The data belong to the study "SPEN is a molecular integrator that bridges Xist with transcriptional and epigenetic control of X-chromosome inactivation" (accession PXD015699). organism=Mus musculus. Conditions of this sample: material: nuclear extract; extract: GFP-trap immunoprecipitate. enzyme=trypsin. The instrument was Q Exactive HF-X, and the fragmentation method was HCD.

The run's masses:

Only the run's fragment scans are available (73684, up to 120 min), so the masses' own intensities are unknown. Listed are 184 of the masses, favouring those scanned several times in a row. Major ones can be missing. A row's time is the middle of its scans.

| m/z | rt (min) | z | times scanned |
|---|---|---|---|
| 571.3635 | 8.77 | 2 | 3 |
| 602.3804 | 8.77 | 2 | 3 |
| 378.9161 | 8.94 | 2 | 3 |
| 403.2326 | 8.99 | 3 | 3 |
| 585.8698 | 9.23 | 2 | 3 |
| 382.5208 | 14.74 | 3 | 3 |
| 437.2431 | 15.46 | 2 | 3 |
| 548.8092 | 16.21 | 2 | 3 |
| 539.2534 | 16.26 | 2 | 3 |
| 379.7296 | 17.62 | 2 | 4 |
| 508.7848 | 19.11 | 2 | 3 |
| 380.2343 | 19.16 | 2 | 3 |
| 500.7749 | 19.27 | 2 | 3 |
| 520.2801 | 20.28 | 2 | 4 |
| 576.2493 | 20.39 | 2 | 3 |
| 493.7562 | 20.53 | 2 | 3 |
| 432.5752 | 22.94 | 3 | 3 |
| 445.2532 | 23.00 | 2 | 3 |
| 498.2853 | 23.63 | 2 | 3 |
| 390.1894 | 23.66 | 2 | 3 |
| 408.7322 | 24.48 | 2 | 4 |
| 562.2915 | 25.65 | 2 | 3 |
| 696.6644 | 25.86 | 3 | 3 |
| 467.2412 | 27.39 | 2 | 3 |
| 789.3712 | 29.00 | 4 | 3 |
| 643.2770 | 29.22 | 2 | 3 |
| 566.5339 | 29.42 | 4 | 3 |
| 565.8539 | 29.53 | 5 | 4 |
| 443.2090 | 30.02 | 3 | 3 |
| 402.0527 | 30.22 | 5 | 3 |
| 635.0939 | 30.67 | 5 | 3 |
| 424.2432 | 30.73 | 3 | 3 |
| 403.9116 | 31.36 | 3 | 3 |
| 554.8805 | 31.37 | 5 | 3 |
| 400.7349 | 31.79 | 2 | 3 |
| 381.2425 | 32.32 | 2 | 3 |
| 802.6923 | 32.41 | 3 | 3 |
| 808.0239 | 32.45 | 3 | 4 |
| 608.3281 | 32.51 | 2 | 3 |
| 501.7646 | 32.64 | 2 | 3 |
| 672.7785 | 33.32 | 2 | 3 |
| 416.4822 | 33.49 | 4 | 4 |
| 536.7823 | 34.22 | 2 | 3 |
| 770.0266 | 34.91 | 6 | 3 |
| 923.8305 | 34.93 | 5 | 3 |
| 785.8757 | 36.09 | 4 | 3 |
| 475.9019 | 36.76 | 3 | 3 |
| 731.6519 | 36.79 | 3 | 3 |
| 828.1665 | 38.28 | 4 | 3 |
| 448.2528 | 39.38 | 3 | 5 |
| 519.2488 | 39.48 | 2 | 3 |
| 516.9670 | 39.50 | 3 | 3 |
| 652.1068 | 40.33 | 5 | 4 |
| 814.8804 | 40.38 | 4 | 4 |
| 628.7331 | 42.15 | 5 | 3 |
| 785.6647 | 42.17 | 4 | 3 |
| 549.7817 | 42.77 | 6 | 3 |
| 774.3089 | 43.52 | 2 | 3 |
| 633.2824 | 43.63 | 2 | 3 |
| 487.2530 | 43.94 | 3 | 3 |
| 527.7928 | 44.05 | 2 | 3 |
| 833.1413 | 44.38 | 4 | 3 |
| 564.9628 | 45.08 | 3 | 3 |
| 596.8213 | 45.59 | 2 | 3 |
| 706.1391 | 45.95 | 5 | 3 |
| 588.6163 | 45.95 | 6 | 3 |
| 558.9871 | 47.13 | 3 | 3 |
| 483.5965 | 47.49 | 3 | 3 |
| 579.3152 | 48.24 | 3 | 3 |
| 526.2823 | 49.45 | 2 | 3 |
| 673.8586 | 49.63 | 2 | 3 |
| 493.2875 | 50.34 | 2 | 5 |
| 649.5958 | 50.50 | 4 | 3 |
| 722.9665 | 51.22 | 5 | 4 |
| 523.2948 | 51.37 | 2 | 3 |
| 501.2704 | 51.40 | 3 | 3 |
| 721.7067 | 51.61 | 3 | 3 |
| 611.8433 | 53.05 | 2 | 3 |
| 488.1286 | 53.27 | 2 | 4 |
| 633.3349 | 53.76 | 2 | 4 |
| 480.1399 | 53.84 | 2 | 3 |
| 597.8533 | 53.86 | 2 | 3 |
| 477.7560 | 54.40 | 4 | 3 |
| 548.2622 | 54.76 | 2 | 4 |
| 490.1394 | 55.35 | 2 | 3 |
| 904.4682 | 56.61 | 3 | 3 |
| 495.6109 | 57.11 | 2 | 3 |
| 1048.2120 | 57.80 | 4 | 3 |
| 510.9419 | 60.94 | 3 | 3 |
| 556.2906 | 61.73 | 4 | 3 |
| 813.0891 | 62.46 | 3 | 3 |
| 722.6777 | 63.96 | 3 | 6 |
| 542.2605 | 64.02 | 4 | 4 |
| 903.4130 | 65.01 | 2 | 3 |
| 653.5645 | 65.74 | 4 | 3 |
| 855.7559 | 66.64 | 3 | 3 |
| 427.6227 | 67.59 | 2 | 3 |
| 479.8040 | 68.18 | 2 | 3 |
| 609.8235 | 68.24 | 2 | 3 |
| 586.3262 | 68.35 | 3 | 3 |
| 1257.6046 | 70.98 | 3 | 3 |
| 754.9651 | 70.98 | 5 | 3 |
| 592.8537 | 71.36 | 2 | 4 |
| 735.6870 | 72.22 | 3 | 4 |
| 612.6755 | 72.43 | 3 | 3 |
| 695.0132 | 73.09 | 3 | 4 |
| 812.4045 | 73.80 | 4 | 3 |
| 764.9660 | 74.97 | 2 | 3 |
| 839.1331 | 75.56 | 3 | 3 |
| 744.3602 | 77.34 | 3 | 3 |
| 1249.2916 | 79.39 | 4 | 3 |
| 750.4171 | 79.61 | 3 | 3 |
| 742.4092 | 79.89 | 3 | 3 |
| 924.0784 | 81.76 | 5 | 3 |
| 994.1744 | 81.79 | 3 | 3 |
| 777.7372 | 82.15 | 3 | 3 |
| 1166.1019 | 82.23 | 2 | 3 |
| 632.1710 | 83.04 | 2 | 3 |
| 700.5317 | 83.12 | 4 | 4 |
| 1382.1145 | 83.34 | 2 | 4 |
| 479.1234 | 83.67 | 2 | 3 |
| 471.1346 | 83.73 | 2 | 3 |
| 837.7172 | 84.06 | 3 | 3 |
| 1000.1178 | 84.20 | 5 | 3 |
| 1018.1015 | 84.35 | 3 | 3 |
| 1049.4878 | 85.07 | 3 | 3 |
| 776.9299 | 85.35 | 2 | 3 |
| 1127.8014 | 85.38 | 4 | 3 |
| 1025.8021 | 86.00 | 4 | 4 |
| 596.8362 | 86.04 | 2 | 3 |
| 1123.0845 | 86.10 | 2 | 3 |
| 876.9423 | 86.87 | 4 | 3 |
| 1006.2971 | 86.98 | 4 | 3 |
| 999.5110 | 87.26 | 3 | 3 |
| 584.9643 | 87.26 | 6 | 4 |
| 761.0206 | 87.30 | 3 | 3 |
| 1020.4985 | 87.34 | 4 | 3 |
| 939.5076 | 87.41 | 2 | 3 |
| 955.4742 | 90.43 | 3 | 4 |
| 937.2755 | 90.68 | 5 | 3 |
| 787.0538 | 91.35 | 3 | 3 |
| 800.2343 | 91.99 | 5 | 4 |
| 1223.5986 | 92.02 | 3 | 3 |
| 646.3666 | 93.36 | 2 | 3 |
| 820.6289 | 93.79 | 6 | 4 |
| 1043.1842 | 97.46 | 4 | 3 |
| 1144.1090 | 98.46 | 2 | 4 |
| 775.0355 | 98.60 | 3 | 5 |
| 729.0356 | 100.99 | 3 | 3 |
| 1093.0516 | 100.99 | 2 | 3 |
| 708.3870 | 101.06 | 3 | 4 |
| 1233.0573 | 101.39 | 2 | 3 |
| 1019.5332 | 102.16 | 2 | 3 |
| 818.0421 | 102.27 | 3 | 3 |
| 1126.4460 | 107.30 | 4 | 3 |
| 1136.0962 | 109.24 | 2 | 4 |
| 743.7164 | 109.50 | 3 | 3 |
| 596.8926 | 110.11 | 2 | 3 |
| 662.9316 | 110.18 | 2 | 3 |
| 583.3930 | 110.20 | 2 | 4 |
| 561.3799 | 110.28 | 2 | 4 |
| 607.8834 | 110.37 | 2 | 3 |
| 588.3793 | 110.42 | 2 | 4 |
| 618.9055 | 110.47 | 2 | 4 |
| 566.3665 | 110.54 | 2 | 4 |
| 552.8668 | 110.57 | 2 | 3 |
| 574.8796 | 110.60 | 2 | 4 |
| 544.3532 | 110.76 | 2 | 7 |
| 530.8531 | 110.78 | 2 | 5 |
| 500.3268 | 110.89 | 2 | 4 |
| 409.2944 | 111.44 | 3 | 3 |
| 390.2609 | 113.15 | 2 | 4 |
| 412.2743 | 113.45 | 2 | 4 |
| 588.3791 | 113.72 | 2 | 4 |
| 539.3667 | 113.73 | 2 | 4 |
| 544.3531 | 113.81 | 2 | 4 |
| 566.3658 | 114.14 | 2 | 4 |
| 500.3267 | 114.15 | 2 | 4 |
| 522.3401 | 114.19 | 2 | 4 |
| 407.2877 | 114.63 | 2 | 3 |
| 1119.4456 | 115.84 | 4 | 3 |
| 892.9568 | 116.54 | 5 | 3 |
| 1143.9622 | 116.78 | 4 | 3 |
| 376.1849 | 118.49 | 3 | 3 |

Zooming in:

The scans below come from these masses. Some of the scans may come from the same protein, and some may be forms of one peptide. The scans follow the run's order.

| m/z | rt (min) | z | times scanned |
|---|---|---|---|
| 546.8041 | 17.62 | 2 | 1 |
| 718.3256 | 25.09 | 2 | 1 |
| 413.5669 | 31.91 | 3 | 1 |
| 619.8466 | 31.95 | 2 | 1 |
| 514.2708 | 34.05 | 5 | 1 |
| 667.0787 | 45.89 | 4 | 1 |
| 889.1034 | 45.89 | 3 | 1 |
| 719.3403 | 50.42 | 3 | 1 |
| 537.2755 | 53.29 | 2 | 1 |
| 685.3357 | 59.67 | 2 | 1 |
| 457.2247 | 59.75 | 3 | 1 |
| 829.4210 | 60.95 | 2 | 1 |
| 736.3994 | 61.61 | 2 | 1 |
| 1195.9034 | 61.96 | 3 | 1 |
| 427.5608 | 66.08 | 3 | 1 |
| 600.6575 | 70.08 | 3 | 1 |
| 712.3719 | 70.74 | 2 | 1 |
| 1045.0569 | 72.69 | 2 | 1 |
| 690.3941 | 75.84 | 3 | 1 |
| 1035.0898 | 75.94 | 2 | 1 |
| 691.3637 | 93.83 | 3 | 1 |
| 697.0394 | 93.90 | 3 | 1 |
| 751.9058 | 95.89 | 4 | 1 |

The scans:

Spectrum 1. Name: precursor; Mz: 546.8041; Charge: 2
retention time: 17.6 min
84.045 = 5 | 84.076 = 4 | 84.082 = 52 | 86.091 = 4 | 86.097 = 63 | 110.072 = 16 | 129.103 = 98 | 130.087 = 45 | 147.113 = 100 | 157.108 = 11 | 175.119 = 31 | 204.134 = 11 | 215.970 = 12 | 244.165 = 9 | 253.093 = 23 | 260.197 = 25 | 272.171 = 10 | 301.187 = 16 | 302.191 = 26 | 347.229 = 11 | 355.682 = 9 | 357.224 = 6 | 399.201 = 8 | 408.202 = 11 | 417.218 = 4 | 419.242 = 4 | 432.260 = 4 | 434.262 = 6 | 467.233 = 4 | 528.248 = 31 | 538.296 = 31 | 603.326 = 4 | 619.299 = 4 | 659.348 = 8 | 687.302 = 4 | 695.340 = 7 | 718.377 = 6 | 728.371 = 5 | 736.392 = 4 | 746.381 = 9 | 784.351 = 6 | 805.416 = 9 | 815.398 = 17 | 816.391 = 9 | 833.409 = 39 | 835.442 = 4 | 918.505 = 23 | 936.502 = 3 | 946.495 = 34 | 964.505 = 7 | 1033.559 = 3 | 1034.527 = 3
Best match: RTVSQSSSLK, firm, 99%
Protein: AF4/FMR2 family member 4 (Aff4, Q9ESC8)
Identified fragments:
- 147.113: y1
- 260.197: y2
- 347.229: y3
- 434.262: y4
- 936.502: y9
- 357.224: b3
- 659.348: b6
- 746.381: b7
- 833.409: b8
- 946.495: b9
- 129.103: y1-H2O
- 130.087: y1-NH3
- 718.377: y7-H2O
- 728.371: b7-H2O
- 815.398: b8-H2O
- 816.391: b8-NH3
- 408.202: b8-H2O(2+)
- 805.416: a8
- 918.505: a9
- 538.296: precursor-NH3(2+)
- 84.045: imm(Q-NH3)
- 84.082: imm(K-NH3)
- 86.097: imm(L/I)

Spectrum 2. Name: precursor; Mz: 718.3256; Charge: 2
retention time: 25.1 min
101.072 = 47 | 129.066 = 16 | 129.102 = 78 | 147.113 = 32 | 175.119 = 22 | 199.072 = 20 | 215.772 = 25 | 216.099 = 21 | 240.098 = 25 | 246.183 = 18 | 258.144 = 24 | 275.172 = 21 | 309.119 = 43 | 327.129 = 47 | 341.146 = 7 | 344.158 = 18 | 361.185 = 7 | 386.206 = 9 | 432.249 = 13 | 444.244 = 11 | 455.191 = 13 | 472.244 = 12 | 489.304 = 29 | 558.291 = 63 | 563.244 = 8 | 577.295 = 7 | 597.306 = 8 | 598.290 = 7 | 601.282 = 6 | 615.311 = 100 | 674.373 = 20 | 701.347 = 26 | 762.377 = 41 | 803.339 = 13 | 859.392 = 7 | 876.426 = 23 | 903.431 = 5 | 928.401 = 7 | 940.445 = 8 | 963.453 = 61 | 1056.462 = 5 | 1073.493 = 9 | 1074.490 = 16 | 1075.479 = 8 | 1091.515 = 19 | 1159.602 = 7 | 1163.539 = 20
Best match: ESQQSNFGPGEQK, firm, 99%
Protein: AF4/FMR2 family member 4 (Aff4, Q9ESC8)
Identified fragments:
- 147.113: y1
- 275.172: y2
- 558.291: y5
- 615.311: y6
- 762.377: y7
- 876.426: y8
- 963.453: y9
- 1091.515: y10
- 129.102: y1-H2O
- 258.144: y2-NH3
- 386.206: y3-H2O
- 597.306: y6-H2O
- 598.290: y6-NH3
- 859.392: y8-NH3
- 1073.493: y10-H2O
- 1074.490: y10-NH3
- 601.282: y11-H2O(2+)
- 199.072: b2-H2O
- 327.129: b3-H2O
- 455.191: b4-H2O
- 803.339: b7-H2O
- 216.099: internal-SQ
- 341.146: internal-GPGE
- 344.158: internal-SQQ
- 101.072: imm(Q)

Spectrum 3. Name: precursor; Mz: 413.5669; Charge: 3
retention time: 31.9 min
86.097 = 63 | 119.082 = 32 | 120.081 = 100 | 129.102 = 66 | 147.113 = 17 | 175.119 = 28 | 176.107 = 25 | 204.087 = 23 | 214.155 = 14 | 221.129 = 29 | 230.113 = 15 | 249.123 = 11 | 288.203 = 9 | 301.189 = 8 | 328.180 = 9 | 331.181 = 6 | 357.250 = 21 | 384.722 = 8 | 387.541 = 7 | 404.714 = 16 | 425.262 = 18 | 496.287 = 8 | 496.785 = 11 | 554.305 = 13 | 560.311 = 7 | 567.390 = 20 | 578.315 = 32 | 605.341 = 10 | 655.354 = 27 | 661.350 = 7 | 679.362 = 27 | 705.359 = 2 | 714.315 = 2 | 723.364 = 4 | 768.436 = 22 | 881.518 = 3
Best match: TQQILTEHIR, firm, 99%
Protein: Nuclear receptor subfamily 0 group B member 1 (Nr0b1, Q61066)
Identified fragments:
- 175.119: y1
- 288.203: y2
- 425.262: y3
- 554.305: y4
- 655.354: y5
- 328.180: y5(2+)
- 768.436: y6
- 384.722: y6(2+)
- 881.518: y7
- 230.113: b2
- 496.287: y8-H2O(2+)
- 496.785: y8-NH3(2+)
- 86.097: imm(L/I)

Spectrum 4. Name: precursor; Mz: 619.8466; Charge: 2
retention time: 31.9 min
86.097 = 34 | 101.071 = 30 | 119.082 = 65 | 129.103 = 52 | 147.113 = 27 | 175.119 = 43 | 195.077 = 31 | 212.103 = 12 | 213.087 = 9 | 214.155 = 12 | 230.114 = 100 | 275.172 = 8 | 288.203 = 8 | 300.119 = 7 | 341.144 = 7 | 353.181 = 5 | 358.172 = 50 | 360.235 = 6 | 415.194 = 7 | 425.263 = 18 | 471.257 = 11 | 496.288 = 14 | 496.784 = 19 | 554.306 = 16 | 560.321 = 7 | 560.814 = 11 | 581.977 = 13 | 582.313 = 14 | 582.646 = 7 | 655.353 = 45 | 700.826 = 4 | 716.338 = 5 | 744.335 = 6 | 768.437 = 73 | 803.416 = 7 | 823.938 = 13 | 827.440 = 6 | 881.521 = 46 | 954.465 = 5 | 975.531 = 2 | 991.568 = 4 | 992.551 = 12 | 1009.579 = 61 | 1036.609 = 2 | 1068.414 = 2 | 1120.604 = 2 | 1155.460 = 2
The same neutral mass as scan 3, at another charge and at about the same time. The peaks in common include that scan's b2, y1, y2, y3, y4, y5, y6 and y7.
Best match: TQQILTEHIR, firm, 99%
Protein: Nuclear receptor subfamily 0 group B member 1 (Nr0b1, Q61066)
Identified fragments:
- 175.119: y1
- 288.203: y2
- 425.263: y3
- 554.306: y4
- 655.353: y5
- 768.437: y6
- 881.521: y7
- 1009.579: y8
- 230.114: b2
- 358.172: b3
- 471.257: b4
- 991.568: y8-H2O
- 992.551: y8-NH3
- 496.288: y8-H2O(2+)
- 496.784: y8-NH3(2+)
- 1120.604: y9-NH3
- 560.321: y9-H2O(2+)
- 560.814: y9-NH3(2+)
- 212.103: b2-H2O
- 213.087: b2-NH3
- 341.144: b3-NH3
- 86.097: imm(L/I)
- 101.071: imm(Q)

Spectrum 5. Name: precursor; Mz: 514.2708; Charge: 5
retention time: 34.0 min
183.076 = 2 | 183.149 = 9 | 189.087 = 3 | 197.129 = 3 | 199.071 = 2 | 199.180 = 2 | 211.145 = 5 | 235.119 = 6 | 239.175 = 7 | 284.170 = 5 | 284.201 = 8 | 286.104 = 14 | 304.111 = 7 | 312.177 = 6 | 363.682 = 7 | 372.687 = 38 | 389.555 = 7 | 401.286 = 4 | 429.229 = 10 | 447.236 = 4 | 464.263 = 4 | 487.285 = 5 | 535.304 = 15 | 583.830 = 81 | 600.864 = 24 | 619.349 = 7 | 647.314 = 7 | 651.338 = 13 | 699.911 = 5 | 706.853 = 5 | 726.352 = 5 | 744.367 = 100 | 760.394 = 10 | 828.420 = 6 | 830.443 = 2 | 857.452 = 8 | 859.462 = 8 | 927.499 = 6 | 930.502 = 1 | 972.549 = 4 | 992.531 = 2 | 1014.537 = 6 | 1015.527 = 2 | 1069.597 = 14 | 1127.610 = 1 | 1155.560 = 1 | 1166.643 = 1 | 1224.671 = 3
Best match: unidentified

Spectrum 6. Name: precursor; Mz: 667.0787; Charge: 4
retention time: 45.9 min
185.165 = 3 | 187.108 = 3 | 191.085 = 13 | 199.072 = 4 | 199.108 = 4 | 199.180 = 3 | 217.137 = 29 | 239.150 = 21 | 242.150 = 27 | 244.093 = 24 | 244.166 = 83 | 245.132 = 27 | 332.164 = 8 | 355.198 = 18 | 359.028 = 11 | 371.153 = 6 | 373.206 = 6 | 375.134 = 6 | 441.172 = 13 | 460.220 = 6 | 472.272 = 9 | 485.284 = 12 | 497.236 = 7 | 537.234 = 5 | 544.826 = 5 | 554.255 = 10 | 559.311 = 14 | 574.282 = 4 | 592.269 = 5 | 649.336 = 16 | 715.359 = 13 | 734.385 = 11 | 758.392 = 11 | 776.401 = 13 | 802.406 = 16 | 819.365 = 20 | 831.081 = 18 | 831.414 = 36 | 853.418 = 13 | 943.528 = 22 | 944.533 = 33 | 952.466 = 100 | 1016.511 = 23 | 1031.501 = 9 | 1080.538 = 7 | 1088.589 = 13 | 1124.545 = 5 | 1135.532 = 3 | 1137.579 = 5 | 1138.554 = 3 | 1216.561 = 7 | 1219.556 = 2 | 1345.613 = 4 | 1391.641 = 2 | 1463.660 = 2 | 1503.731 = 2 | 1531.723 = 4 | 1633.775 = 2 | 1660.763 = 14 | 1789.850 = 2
Best match: SSSMLQKPTAYVRPMDGQESVEPK, firm, 99%
Protein: AF4/FMR2 family member 4 (Aff4, Q9ESC8)
Identified fragments:
- 244.166: y2
- 373.206: y3
- 187.108: y3(2+)
- 472.272: y4
- 559.311: y5
- 1216.561: y11
- 853.418: y15(2+)
- 952.466: y17(2+)
- 1016.511: y18(2+)
- 1080.538: y19(2+)
- 758.392: y20(3+)
- 831.081: y22(3+)
- 1031.501: b10
- 355.198: y3-H2O
- 1789.850: y16-NH3
- 244.093: b3-H2O
- 375.134: b4-H2O
- 1138.554: b21-NH3(2+)
- 199.108: internal-PT
- 217.137: internal-ML-CO
- 242.150: internal-LQ
- 245.132: internal-ML
- 332.164: internal-SML
- 460.220: internal-SMLQ
- 831.414: y22(3+) M+1

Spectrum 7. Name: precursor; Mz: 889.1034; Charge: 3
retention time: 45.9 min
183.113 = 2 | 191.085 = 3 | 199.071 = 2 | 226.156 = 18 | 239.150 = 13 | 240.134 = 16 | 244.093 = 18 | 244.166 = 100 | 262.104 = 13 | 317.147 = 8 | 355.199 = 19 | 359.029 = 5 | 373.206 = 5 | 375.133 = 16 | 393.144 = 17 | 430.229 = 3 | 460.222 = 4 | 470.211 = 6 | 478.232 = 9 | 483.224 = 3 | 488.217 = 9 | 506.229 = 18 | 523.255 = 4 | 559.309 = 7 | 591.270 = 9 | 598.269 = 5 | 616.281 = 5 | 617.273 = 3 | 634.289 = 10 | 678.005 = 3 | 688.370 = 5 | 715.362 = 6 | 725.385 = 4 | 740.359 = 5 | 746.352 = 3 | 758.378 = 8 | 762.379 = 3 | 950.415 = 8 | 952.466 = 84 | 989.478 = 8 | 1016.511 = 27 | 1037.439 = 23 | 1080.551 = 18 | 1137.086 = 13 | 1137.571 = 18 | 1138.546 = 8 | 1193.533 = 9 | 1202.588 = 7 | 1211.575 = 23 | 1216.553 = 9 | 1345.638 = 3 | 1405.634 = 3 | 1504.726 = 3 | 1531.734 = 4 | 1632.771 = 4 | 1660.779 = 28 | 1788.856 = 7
The same neutral mass as scan 6, in a different charge state and at about the same time. Shared peaks include scan 6's y2, y3, y5, y11, y17(2+), y18(2+) and y19(2+).
Best match: SSSMLQKPTAYVRPMDGQESVEPK, good, 90%
Protein: AF4/FMR2 family member 4 (Aff4, Q9ESC8)
Identified fragments:
- 244.166: y2
- 373.206: y3
- 559.309: y5
- 1216.553: y11
- 952.466: y17(2+)
- 1016.511: y18(2+)
- 1080.551: y19(2+)
- 1137.086: y20(2+)
- 262.104: b3
- 393.144: b4
- 506.229: b5
- 634.289: b6
- 762.379: b7
- 725.385: b13(2+)
- 989.478: b18(2+)
- 1211.575: b22(2+)
- 226.156: y2-H2O
- 355.199: y3-H2O
- 1788.856: y16-H2O
- 244.093: b3-H2O
- 375.133: b4-H2O
- 488.217: b5-H2O
- 616.281: b6-H2O
- 1138.546: b21-NH3(2+)
- 478.232: a5
- 460.222: internal-SMLQ

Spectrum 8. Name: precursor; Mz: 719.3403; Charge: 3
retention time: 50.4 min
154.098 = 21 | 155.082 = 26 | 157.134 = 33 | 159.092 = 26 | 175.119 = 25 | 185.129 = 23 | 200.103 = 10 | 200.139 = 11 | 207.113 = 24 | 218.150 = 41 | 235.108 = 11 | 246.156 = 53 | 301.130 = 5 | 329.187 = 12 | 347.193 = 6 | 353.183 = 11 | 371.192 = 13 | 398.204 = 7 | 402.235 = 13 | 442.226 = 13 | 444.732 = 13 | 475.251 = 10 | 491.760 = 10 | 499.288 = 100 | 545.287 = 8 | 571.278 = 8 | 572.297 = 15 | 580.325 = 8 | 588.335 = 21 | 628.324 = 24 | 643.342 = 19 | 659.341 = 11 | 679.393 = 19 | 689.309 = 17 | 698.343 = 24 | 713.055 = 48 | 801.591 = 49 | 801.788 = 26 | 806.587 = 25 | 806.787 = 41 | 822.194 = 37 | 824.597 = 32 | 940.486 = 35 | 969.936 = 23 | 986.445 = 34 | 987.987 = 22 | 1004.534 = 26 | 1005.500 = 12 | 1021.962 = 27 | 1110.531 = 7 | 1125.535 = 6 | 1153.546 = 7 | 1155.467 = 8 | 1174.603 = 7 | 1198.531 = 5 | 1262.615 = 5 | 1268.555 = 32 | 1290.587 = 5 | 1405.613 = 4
Best match: LAFDDRNYSADHYLQEAK, firm, 99%
Protein: AF4/FMR2 family member 4 (Aff4, Q9ESC8)
Identified fragments:
- 218.150: y2
- 347.193: y3
- 475.251: y4
- 588.335: y5
- 444.732: y7(2+)
- 986.445: y16(2+)
- 1021.962: y17(2+)
- 185.129: b2
- 1268.555: b11
- 1405.613: b12
- 969.936: b16(2+)
- 200.139: y2-H2O
- 157.134: a2
- 353.183: internal-LQE-H2O
- 371.192: internal-LQE
- 442.226: internal-LQEA

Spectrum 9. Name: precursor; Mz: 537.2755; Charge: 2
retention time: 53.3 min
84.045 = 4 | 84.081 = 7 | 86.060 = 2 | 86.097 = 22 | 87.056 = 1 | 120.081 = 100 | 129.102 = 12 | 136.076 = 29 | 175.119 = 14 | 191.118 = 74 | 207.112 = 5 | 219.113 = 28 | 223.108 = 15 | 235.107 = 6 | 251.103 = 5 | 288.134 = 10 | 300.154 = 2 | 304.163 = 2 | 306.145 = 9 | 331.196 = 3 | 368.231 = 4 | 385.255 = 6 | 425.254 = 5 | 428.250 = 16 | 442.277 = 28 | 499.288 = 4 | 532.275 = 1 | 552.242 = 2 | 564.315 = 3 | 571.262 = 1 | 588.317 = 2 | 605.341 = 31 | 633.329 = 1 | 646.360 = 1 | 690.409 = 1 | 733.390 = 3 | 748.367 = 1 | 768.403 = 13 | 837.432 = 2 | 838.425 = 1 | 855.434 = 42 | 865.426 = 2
Best match: AFSYYGPLR, firm, 99%
Protein: Serine/arginine-rich splicing factor 7 (Srsf7, Q8BL97)
Identified fragments:
- 175.119: y1
- 385.255: y3
- 442.277: y4
- 605.341: y5
- 768.403: y6
- 855.434: y7
- 219.113: b2
- 306.145: b3
- 368.231: y3-NH3
- 425.254: y4-NH3
- 588.317: y5-NH3
- 837.432: y7-H2O
- 288.134: b3-H2O
- 191.118: a2
- 207.112: internal-FS-CO
- 223.108: internal-SY-CO
- 235.107: internal-FS
- 251.103: internal-SY
- 86.097: imm(L/I)
- 120.081: imm(F)
- 136.076: imm(Y)

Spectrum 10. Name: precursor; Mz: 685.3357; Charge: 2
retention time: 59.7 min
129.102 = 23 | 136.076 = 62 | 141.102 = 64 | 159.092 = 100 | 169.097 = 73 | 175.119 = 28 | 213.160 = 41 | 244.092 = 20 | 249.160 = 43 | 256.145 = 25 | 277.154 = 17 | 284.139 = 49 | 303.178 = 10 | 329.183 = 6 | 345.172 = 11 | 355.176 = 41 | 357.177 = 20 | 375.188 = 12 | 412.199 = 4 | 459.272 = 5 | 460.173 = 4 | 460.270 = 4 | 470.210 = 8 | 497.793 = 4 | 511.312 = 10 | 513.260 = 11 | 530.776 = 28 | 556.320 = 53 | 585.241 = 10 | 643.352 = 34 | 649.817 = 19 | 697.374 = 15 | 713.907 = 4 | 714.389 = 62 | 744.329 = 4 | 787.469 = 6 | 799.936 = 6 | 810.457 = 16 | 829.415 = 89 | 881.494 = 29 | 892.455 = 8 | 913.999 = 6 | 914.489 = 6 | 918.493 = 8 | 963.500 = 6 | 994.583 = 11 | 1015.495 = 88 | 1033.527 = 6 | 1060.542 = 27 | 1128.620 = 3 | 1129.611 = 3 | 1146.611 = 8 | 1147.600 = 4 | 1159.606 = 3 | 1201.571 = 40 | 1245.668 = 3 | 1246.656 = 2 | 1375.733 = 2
Best match: APWWDASPGVQR, firm, 99%
Protein: Nuclear receptor subfamily 0 group B member 1 (Nr0b1, Q61066)
Identified fragments:
- 175.119: y1
- 303.178: y2
- 459.272: y4
- 556.320: y5
- 643.352: y6
- 714.389: y7
- 829.415: y8
- 1015.495: y9
- 1201.571: y10
- 649.817: y11(2+)
- 169.097: b2
- 355.176: b3
- 141.102: a2
- 256.145: internal-PW-CO
- 284.139: internal-PW
- 585.241: internal-PWWD
- 159.092: imm(W)

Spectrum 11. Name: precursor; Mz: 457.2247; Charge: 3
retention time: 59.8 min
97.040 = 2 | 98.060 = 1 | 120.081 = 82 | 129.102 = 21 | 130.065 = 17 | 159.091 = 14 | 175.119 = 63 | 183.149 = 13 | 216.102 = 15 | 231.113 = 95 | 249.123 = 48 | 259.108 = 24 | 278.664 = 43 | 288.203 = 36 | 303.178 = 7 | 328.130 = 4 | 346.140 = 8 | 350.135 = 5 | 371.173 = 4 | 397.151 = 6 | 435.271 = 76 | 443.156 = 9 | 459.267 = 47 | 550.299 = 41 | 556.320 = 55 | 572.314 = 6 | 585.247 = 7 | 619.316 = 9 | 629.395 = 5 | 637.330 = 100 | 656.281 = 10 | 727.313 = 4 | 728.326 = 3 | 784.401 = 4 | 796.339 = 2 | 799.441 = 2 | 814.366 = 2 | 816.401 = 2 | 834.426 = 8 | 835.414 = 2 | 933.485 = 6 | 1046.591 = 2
Same neutral mass as scan 10, at another charge and at about the same time. The peaks in common include scan 10's y1, y2, y4 and y5.
Best match: APWWDASPGVQR, firm, 98%
Protein: Nuclear receptor subfamily 0 group B member 1 (Nr0b1, Q61066)
Identified fragments:
- 175.119: y1
- 303.178: y2
- 459.267: y4
- 556.320: y5
- 278.664: y5(2+)
- 656.281: b5
- 727.313: b6
- 796.339: b7-H2O
- 585.247: internal-PWWD
- 159.091: imm(W)

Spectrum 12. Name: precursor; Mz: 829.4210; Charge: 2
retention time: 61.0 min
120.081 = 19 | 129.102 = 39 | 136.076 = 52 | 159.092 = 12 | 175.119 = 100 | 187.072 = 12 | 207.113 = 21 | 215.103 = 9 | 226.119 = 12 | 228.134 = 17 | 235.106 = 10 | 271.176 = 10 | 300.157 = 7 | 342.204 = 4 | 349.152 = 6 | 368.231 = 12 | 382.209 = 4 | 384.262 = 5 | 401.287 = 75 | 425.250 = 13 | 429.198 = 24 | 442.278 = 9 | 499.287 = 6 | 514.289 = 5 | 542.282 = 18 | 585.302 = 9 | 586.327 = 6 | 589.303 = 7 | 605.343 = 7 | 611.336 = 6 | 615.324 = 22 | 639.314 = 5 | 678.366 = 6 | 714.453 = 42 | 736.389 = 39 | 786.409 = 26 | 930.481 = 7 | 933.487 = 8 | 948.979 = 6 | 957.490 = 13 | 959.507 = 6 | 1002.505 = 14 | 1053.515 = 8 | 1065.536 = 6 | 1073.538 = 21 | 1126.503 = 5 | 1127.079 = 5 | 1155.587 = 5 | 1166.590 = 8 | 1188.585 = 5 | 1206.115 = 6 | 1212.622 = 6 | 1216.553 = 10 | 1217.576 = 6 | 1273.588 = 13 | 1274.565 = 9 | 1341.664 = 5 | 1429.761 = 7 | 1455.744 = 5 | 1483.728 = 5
Against scan 9, the neutral mass is about 584.29 Da heavier. The peaks in common include scan 9's y1, y4 and y5.
Best match: GELERAFSYYGPLR, firm, 99%
Protein: Serine/arginine-rich splicing factor 7 (Srsf7, Q8BL97)
Identified fragments:
- 175.119: y1
- 442.278: y4
- 605.343: y5
- 1002.505: y8
- 1073.538: y9
- 615.324: y10(2+)
- 736.389: y12(2+)
- 187.072: b2
- 300.157: b3
- 429.198: b4
- 585.302: b5
- 1216.553: b10
- 1273.588: b11
- 1483.728: b13
- 271.176: y2-NH3
- 368.231: y3-NH3
- 425.250: y4-NH3
- 1212.622: y10-NH3
- 1341.664: y11-NH3
- 639.314: b6-NH3
- 207.113: internal-FS-CO
- 235.106: internal-FS
- 120.081: imm(F)
- 136.076: imm(Y)

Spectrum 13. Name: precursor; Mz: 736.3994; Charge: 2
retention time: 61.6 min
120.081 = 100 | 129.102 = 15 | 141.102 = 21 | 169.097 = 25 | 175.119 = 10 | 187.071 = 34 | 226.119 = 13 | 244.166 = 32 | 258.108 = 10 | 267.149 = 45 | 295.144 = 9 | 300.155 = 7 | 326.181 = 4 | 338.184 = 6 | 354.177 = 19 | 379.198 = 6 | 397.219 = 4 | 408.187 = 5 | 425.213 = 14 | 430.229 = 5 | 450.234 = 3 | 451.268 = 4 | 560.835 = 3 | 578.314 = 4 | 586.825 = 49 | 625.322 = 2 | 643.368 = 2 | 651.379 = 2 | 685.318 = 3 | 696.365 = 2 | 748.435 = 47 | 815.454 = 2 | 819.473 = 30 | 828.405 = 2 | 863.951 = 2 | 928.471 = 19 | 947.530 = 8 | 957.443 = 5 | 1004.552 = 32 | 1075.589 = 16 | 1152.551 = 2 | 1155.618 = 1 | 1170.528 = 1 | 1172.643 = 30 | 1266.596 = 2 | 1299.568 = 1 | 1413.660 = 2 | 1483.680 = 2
Best match: EGLPAGQAPSLLYR, firm, 99%
Protein: Nuclear receptor subfamily 0 group B member 1 (Nr0b1, Q61066)
Identified fragments:
- 175.119: y1
- 338.184: y2
- 451.268: y3
- 651.379: y5
- 748.435: y6
- 819.473: y7
- 947.530: y8
- 1004.552: y9
- 1075.589: y10
- 1172.643: y11
- 586.825: y11(2+)
- 643.368: y12(2+)
- 187.071: b2
- 300.155: b3
- 1155.618: y11-NH3
- 578.314: y11-NH3(2+)
- 379.198: b4-H2O
- 450.234: b5-H2O
- 141.102: internal-PA-CO
- 169.097: internal-PA
- 226.119: internal-PAG
- 354.177: internal-PAGQ
- 425.213: internal-PAGQA

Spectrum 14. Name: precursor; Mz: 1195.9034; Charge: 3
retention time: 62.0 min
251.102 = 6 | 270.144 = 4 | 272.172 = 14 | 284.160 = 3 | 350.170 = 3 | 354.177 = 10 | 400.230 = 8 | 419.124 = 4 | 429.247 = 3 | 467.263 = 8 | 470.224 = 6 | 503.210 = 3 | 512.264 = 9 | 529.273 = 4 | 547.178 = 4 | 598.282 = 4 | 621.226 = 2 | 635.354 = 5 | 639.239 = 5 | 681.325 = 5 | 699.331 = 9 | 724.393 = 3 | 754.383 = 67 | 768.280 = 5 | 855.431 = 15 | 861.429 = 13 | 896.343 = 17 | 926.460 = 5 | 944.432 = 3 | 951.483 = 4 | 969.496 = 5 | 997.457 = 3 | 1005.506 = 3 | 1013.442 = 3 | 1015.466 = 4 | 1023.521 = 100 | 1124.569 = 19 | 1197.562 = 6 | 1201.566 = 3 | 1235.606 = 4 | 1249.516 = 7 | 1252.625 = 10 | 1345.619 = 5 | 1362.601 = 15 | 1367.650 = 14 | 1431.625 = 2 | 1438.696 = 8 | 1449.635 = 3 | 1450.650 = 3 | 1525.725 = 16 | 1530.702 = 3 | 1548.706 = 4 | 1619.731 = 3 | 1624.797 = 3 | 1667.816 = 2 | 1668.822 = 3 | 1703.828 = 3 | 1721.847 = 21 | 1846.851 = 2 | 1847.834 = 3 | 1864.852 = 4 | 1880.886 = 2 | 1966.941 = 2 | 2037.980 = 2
Best match: SYVCGEEQPQQISVASGTPVSADQTPATPQEQPR, good, 90%
Protein: Nuclear receptor subfamily 0 group B member 1 (Nr0b1, Q61066)
Identified fragments:
- 272.172: y2
- 400.230: y3
- 529.273: y4
- 754.383: y6
- 855.431: y7
- 926.460: y8
- 1023.521: y9
- 512.264: y9(2+)
- 1124.569: y10
- 1252.625: y11
- 1367.650: y12
- 1438.696: y13
- 1525.725: y14
- 1624.797: y15
- 1721.847: y16
- 861.429: y16(2+)
- 1966.941: y19
- 2037.980: y20
- 251.102: b2
- 350.170: b3
- 639.239: b6
- 768.280: b7
- 896.343: b8
- 1249.516: b11
- 1362.601: b12
- 1449.635: b13
- 1548.706: b14
- 1619.731: b15
- 1864.852: b18
- 1005.506: y9-H2O
- 1235.606: y11-NH3
- 1703.828: y16-H2O
- 1431.625: b13-H2O
- 1530.702: b14-H2O
- 270.144: internal-TPA
- 284.160: internal-PVS
- 354.177: internal-QPQ
- 419.124: internal-CGEE
- 467.263: internal-PQQI
- 470.224: internal-PVSAD
- 598.282: internal-PVSADQ
- 1450.650: b13 M+1

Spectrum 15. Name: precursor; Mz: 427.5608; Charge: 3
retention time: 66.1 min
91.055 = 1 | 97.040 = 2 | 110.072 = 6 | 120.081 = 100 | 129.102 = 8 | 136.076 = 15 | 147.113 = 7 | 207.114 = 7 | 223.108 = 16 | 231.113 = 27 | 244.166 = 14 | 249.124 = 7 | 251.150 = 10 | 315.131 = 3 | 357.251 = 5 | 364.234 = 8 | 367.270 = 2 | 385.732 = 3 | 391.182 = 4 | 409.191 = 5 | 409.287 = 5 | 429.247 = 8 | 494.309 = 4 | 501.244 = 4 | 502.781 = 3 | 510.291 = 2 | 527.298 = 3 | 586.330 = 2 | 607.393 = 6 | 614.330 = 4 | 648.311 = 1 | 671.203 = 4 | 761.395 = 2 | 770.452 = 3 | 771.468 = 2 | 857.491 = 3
Best match: EFFSYLHLPK, firm, 99%
Protein: NEDD4-binding protein 3 (N4bp3, Q8C7U1)
Identified fragments:
- 147.113: y1
- 244.166: y2
- 357.251: y3
- 494.309: y4
- 607.393: y5
- 770.452: y6
- 385.732: y6(2+)
- 857.491: y7
- 429.247: y7(2+)
- 502.781: y8(2+)
- 129.102: y1-H2O
- 249.124: a2
- 251.150: internal-LH
- 364.234: internal-LHL
- 501.244: internal-SYLH
- 527.298: internal-YLHL
- 110.072: imm(H)
- 120.081: imm(F)
- 136.076: imm(Y)

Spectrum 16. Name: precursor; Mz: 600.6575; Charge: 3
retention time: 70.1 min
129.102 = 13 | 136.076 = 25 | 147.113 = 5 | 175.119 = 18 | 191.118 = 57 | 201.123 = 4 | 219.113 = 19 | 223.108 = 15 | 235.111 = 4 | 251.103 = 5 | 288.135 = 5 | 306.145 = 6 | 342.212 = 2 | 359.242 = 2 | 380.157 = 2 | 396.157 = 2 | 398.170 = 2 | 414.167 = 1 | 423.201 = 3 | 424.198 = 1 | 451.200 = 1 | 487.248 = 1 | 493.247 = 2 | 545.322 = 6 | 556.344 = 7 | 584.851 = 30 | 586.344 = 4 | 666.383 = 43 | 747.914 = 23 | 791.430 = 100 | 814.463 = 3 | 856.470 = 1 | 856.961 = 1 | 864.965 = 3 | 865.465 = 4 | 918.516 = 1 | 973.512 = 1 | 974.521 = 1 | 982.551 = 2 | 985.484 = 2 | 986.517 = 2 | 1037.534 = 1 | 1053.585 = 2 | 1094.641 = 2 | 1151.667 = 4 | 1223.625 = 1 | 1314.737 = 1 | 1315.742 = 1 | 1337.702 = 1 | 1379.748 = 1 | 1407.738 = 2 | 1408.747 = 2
Against scan 9, the neutral mass is about 726.41 Da heavier. Shared peaks include scan 9's b2, b3 and y1.
Best match: AFSYYGPLRTVWIAR, firm, 99%
Protein: Serine/arginine-rich splicing factor 7 (Srsf7, Q8BL97)
Identified fragments:
- 175.119: y1
- 359.242: y3
- 545.322: y4
- 556.344: y9(2+)
- 584.851: y10(2+)
- 666.383: y11(2+)
- 747.914: y12(2+)
- 791.430: y13(2+)
- 864.965: y14(2+)
- 219.113: b2
- 306.145: b3
- 342.212: y3-NH3
- 1094.641: y9-NH3
- 1151.667: y10-NH3
- 1314.737: y11-NH3
- 288.135: b3-H2O
- 451.200: b4-H2O
- 191.118: a2
- 201.123: internal-TV
- 223.108: internal-SY-CO
- 251.103: internal-SY
- 396.157: internal-SYY-H2O
- 398.170: internal-FSY
- 414.167: internal-SYY
- 136.076: imm(Y)
- 865.465: y14(2+) M+1
- 1315.742: y11-NH3 M+1

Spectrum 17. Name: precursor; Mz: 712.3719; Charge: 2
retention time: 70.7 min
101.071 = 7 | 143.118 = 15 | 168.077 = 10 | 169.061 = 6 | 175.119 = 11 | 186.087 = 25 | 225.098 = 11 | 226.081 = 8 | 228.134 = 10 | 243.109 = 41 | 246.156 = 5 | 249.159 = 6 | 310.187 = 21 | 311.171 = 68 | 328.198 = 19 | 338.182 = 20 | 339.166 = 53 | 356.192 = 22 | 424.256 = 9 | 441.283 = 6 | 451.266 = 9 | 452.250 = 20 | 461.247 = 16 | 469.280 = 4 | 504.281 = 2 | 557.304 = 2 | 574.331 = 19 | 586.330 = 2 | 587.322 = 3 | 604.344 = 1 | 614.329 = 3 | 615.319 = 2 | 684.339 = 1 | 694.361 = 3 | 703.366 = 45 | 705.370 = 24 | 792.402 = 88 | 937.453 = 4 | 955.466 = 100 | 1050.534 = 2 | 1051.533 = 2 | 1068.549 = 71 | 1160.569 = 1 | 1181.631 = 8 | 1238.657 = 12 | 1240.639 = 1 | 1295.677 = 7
Best match: QGGILYSMLTNAR, firm, 99%
Protein: Nuclear receptor subfamily 0 group B member 1 (Nr0b1, Q61066)
Identified fragments:
- 175.119: y1
- 246.156: y2
- 461.247: y4
- 574.331: y5
- 705.370: y6
- 792.402: y7
- 955.466: y8
- 1068.549: y9
- 1181.631: y10
- 1238.657: y11
- 1295.677: y12
- 186.087: b2
- 243.109: b3
- 356.192: b4
- 469.280: b5
- 557.304: y5-NH3
- 937.453: y8-H2O
- 1050.534: y9-H2O
- 1051.533: y9-NH3
- 168.077: b2-H2O
- 169.061: b2-NH3
- 225.098: b3-H2O
- 226.081: b3-NH3
- 338.182: b4-H2O
- 339.166: b4-NH3
- 451.266: b5-H2O
- 452.250: b5-NH3
- 614.329: b6-H2O
- 615.319: b6-NH3
- 1160.569: b11-H2O
- 101.071: a1
- 328.198: a4
- 441.283: a5
- 703.366: precursor-H2O(2+)
- 228.134: internal-GGI

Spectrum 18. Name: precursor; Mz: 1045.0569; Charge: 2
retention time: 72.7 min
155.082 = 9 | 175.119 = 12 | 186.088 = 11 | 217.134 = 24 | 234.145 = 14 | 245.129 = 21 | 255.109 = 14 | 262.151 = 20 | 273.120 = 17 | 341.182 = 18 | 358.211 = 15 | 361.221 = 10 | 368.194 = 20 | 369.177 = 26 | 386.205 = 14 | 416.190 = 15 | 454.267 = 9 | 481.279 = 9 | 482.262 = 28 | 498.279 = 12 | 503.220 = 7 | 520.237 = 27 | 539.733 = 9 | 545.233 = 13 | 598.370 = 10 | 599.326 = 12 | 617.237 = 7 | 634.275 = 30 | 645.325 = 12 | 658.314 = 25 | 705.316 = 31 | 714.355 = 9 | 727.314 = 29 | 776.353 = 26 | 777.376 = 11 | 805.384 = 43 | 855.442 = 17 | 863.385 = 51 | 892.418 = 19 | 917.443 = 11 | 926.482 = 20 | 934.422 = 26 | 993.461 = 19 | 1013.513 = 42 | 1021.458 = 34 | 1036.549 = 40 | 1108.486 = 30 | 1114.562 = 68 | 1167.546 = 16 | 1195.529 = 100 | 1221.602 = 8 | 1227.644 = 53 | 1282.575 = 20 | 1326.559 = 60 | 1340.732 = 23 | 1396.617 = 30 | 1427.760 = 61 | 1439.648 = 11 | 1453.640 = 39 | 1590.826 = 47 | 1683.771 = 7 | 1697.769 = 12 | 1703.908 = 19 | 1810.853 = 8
Best match: QGSILYSLLTSAQQTHVSR, firm, 99%
Protein: Nuclear receptor subfamily 0 group B member 1 (Nr0b1, Q61066)
Identified fragments:
- 175.119: y1
- 262.151: y2
- 361.221: y3
- 498.279: y4
- 599.326: y5
- 855.442: y7
- 926.482: y8
- 1013.513: y9
- 1114.562: y10
- 1227.644: y11
- 1340.732: y12
- 1427.760: y13
- 1590.826: y14
- 1703.908: y15
- 186.088: b2
- 273.120: b3
- 386.205: b4
- 255.109: b3-H2O
- 368.194: b4-H2O
- 369.177: b4-NH3
- 481.279: b5-H2O
- 482.262: b5-NH3
- 645.325: b6-NH3
- 358.211: a4
- 1036.549: precursor-NH3(2+)

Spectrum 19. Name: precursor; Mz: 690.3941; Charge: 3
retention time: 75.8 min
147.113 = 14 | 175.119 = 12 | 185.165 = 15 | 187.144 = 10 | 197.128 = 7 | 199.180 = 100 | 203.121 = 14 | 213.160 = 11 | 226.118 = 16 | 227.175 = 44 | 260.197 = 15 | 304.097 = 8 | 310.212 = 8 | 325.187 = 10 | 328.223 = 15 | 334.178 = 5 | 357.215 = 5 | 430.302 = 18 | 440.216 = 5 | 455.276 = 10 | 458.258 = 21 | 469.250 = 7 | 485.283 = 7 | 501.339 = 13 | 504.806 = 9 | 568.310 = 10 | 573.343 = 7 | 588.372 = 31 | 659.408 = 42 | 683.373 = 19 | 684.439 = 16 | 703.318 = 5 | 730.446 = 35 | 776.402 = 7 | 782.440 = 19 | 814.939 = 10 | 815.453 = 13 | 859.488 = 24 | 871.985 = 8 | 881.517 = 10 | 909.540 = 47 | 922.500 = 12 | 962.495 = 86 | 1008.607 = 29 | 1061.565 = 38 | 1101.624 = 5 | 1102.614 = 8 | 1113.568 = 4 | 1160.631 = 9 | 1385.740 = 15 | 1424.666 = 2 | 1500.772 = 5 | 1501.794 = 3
Best match: LITLKDPQVVCEAASAGLLK, firm, 99%
Protein: Nuclear receptor subfamily 0 group B member 1 (Nr0b1, Q61066)
Identified fragments:
- 147.113: y1
- 260.197: y2
- 187.144: y3(2+)
- 430.302: y4
- 501.339: y5
- 588.372: y6
- 659.408: y7
- 730.446: y8
- 859.488: y9
- 962.495: y10
- 1061.565: y11
- 1160.631: y12
- 1385.740: y14
- 1500.772: y15
- 814.939: y16(2+)
- 227.175: b2
- 328.223: b3
- 909.540: b8
- 455.276: b8(2+)
- 1008.607: b9
- 504.806: b9(2+)
- 357.215: y8-NH3(2+)
- 310.212: b3-H2O
- 776.402: b15-NH3(2+)
- 199.180: a2
- 226.118: internal-PQ
- 304.097: internal-CEA
- 325.187: internal-PQV
- 440.216: internal-DPQV
- 458.258: internal-TLKD

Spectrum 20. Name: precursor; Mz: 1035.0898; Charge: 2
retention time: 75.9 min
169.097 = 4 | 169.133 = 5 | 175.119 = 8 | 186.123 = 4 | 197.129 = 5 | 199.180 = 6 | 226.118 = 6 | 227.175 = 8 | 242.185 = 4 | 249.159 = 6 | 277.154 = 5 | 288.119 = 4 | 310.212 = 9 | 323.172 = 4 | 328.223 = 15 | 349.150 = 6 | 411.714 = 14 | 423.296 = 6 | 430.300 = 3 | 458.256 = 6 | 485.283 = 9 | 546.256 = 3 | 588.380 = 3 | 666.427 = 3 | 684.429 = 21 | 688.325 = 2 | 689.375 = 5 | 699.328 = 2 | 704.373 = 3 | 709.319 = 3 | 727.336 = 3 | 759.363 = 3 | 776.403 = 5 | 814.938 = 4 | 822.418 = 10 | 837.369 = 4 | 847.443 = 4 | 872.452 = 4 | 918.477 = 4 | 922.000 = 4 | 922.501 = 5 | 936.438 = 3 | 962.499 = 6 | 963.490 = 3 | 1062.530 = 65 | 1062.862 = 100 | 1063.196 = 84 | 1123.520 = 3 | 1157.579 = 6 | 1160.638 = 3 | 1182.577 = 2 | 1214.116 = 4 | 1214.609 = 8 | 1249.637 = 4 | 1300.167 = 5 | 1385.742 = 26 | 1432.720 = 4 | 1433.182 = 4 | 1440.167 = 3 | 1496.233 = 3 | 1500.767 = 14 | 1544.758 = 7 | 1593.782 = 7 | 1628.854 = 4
Same neutral mass as scan 19, at another charge and at about the same time. The peaks in common include scan 19's b3, y4, y6, y10, y12, y14, y15 and y16(2+).
Best match: LITLKDPQVVCEAASAGLLK, good, 90%
Protein: Nuclear receptor subfamily 0 group B member 1 (Nr0b1, Q61066)
Identified fragments:
- 430.300: y4
- 588.380: y6
- 962.499: y10
- 1160.638: y12
- 1385.742: y14
- 1500.767: y15
- 1628.854: y16
- 814.938: y16(2+)
- 922.000: y18(2+)
- 227.175: b2
- 328.223: b3
- 684.429: b6
- 242.185: y2-H2O
- 310.212: b3-H2O
- 423.296: b4-H2O
- 666.427: b6-H2O
- 776.403: b15-NH3(2+)
- 199.180: a2
- 922.501: y18(2+) M+1

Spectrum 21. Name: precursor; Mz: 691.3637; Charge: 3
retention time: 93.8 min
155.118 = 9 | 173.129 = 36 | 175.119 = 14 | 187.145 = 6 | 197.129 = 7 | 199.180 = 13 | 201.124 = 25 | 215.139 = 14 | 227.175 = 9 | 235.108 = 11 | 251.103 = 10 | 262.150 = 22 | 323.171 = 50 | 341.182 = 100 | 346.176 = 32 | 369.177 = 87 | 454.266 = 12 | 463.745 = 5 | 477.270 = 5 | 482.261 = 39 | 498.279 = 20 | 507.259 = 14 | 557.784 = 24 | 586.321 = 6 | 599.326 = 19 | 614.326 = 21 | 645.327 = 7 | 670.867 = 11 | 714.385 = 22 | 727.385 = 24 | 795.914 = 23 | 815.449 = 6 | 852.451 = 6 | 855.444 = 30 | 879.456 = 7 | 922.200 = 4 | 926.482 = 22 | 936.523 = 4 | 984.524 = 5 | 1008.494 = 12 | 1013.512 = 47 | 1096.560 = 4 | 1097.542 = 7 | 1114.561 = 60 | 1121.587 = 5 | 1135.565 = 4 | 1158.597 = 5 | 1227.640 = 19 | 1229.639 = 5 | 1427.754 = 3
Relative to scan 18, the neutral mass is about 17.03 Da lighter. Shared peaks include scan 18's y4, y5, y7, y8, y9, y10, y11 and y13. Moved by the same mass: scan 18's b4 to 369.177.
Best match: (-17.03)-QGSILYSLLTSAQQTHVSR, firm, 99%
Protein: Nuclear receptor subfamily 0 group B member 1 (Nr0b1, Q61066)
Identified fragments:
- 175.119: y1
- 262.150: y2
- 498.279: y4
- 599.326: y5
- 727.385: y6
- 855.444: y7
- 926.482: y8
- 463.745: y8(2+)
- 1013.512: y9
- 507.259: y9(2+)
- 1114.561: y10
- 557.784: y10(2+)
- 1227.640: y11
- 614.326: y11(2+)
- 670.867: y12(2+)
- 1427.754: y13
- 714.385: y13(2+)
- 795.914: y14(2+)
- 852.451: y15(2+)
- 369.177: b4
- 482.261: b5
- 645.327: b6
- 1097.542: y10-NH3
- 341.182: a4
- 454.266: a5
- 173.129: internal-SI-CO
- 187.145: internal-LT-CO
- 197.129: internal-LT-H2O
- 199.180: internal-IL-CO
- 201.124: internal-SI
- 215.139: internal-LT
- 227.175: internal-IL
- 251.103: internal-YS
- 477.270: internal-SILY

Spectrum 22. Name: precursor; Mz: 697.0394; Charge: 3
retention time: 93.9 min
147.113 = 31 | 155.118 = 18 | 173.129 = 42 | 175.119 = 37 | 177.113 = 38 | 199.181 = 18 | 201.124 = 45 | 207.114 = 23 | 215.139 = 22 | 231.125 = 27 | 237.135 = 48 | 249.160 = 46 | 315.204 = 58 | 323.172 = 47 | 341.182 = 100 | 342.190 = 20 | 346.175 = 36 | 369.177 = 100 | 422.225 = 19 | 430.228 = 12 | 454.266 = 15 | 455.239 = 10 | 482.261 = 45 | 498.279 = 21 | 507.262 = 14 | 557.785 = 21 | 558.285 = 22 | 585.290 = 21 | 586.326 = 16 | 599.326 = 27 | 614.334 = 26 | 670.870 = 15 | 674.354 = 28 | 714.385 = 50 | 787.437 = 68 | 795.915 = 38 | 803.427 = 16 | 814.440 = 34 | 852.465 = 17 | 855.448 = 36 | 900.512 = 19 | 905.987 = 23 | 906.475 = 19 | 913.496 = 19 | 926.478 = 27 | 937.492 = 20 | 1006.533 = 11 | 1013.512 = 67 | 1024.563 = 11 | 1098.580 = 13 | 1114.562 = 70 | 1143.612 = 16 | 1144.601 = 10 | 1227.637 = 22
Same neutral mass as scan 18, at another charge, but 21 min later. Recurring here: that scan's y1, y4, y5, y7, y8, y9, y10 and y11.
Best match: QGSILYSLLTSAQQTHVSR, firm, 99%
Protein: Nuclear receptor subfamily 0 group B member 1 (Nr0b1, Q61066)
Identified fragments:
- 175.119: y1
- 498.279: y4
- 599.326: y5
- 855.448: y7
- 926.478: y8
- 1013.512: y9
- 507.262: y9(2+)
- 1114.562: y10
- 557.785: y10(2+)
- 1227.637: y11
- 614.334: y11(2+)
- 670.870: y12(2+)
- 714.385: y13(2+)
- 795.915: y14(2+)
- 852.465: y15(2+)
- 455.239: y8-NH3(2+)
- 369.177: b4-NH3
- 482.261: b5-NH3
- 558.285: y10(2+) M+1

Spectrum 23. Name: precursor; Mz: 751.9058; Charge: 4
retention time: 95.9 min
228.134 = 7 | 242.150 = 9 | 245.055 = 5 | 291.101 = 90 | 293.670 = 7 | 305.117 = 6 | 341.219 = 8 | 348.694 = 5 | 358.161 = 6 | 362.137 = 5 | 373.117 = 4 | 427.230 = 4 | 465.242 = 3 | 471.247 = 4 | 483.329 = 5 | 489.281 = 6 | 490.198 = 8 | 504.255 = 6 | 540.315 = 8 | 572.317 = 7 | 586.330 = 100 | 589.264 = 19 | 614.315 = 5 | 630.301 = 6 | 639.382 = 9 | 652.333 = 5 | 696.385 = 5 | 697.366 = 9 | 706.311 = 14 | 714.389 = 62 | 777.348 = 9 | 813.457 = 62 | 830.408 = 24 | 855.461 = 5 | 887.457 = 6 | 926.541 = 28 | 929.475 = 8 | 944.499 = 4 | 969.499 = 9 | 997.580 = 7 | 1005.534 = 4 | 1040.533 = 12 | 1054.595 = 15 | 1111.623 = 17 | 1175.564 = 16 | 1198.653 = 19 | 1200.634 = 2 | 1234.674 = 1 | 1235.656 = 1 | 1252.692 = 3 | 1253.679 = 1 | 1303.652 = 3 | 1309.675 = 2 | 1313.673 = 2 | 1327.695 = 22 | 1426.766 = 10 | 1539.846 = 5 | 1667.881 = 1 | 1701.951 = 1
Best match: LQKLPFYDLLDELIKPTSLASDNSQR, good, 90%
Protein: E3 SUMO-protein ligase PIAS1 (Pias1, O88907)
Identified fragments:
- 504.255: y4
- 706.311: y6
- 777.348: y7
- 1175.564: y11
- 1303.652: y12
- 652.333: y12(2+)
- 887.457: y16(2+)
- 242.150: b2
- 483.329: b4
- 1005.534: b8
- 1701.951: b14
- 1309.675: y23-NH3(2+)

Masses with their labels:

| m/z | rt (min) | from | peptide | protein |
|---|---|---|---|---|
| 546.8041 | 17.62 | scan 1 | RTVSQSSSLK | Aff4 |
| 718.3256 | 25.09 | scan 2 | ESQQSNFGPGEQK | Aff4 |
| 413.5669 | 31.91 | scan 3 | TQQILTEHIR | Nr0b1 |
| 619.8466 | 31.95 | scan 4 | TQQILTEHIR | Nr0b1 |
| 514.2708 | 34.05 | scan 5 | unknown | - |
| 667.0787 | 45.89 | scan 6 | SSSMLQKPTAYVRPMDGQESVEPK | Aff4 |
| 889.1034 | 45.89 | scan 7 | SSSMLQKPTAYVRPMDGQESVEPK | Aff4 |
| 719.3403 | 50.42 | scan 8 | LAFDDRNYSADHYLQEAK | Aff4 |
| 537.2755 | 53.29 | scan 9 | AFSYYGPLR | Srsf7 |
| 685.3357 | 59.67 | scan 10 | APWWDASPGVQR | Nr0b1 |
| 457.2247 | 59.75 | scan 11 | APWWDASPGVQR | Nr0b1 |
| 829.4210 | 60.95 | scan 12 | GELERAFSYYGPLR | Srsf7 |
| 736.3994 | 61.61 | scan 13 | EGLPAGQAPSLLYR | Nr0b1 |
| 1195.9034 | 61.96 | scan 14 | SYVCGEEQPQQISVASGTPVSADQTPATPQEQPR | Nr0b1 |
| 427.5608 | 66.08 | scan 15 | EFFSYLHLPK | N4bp3 |
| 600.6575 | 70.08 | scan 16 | AFSYYGPLRTVWIAR | Srsf7 |
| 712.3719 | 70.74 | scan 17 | QGGILYSMLTNAR | Nr0b1 |
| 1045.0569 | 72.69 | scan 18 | QGSILYSLLTSAQQTHVSR | Nr0b1 |
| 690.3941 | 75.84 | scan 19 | LITLKDPQVVCEAASAGLLK | Nr0b1 |
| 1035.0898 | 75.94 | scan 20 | LITLKDPQVVCEAASAGLLK | Nr0b1 |
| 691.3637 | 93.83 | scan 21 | (-17.03)-QGSILYSLLTSAQQTHVSR | Nr0b1 |
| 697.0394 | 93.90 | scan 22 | QGSILYSLLTSAQQTHVSR | Nr0b1 |
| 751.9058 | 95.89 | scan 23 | LQKLPFYDLLDELIKPTSLASDNSQR | Pias1 |

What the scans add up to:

- Scans 1, 2, 6, 7 and 8: 4 peptides of AF4/FMR2 family member 4 (Aff4, Q9ESC8). These scans cover residues 241-264, 346-358, 828-837 and 903-920 of its 1160 residues.
- Scans 3, 4, 10, 11, 13, 14, 17, 18, 19, 20, 21 and 22: 7 peptides of Nuclear receptor subfamily 0 group B member 1 (Nr0b1, Q61066). These scans cover residues 76-88, 120-133, 144-162, 201-266 and 409-418 of its 472 residues.
- Scans 9, 12 and 16: 3 peptides of Serine/arginine-rich splicing factor 7 (Srsf7, Q8BL97). These scans cover residues 54-73 of its 267 residues.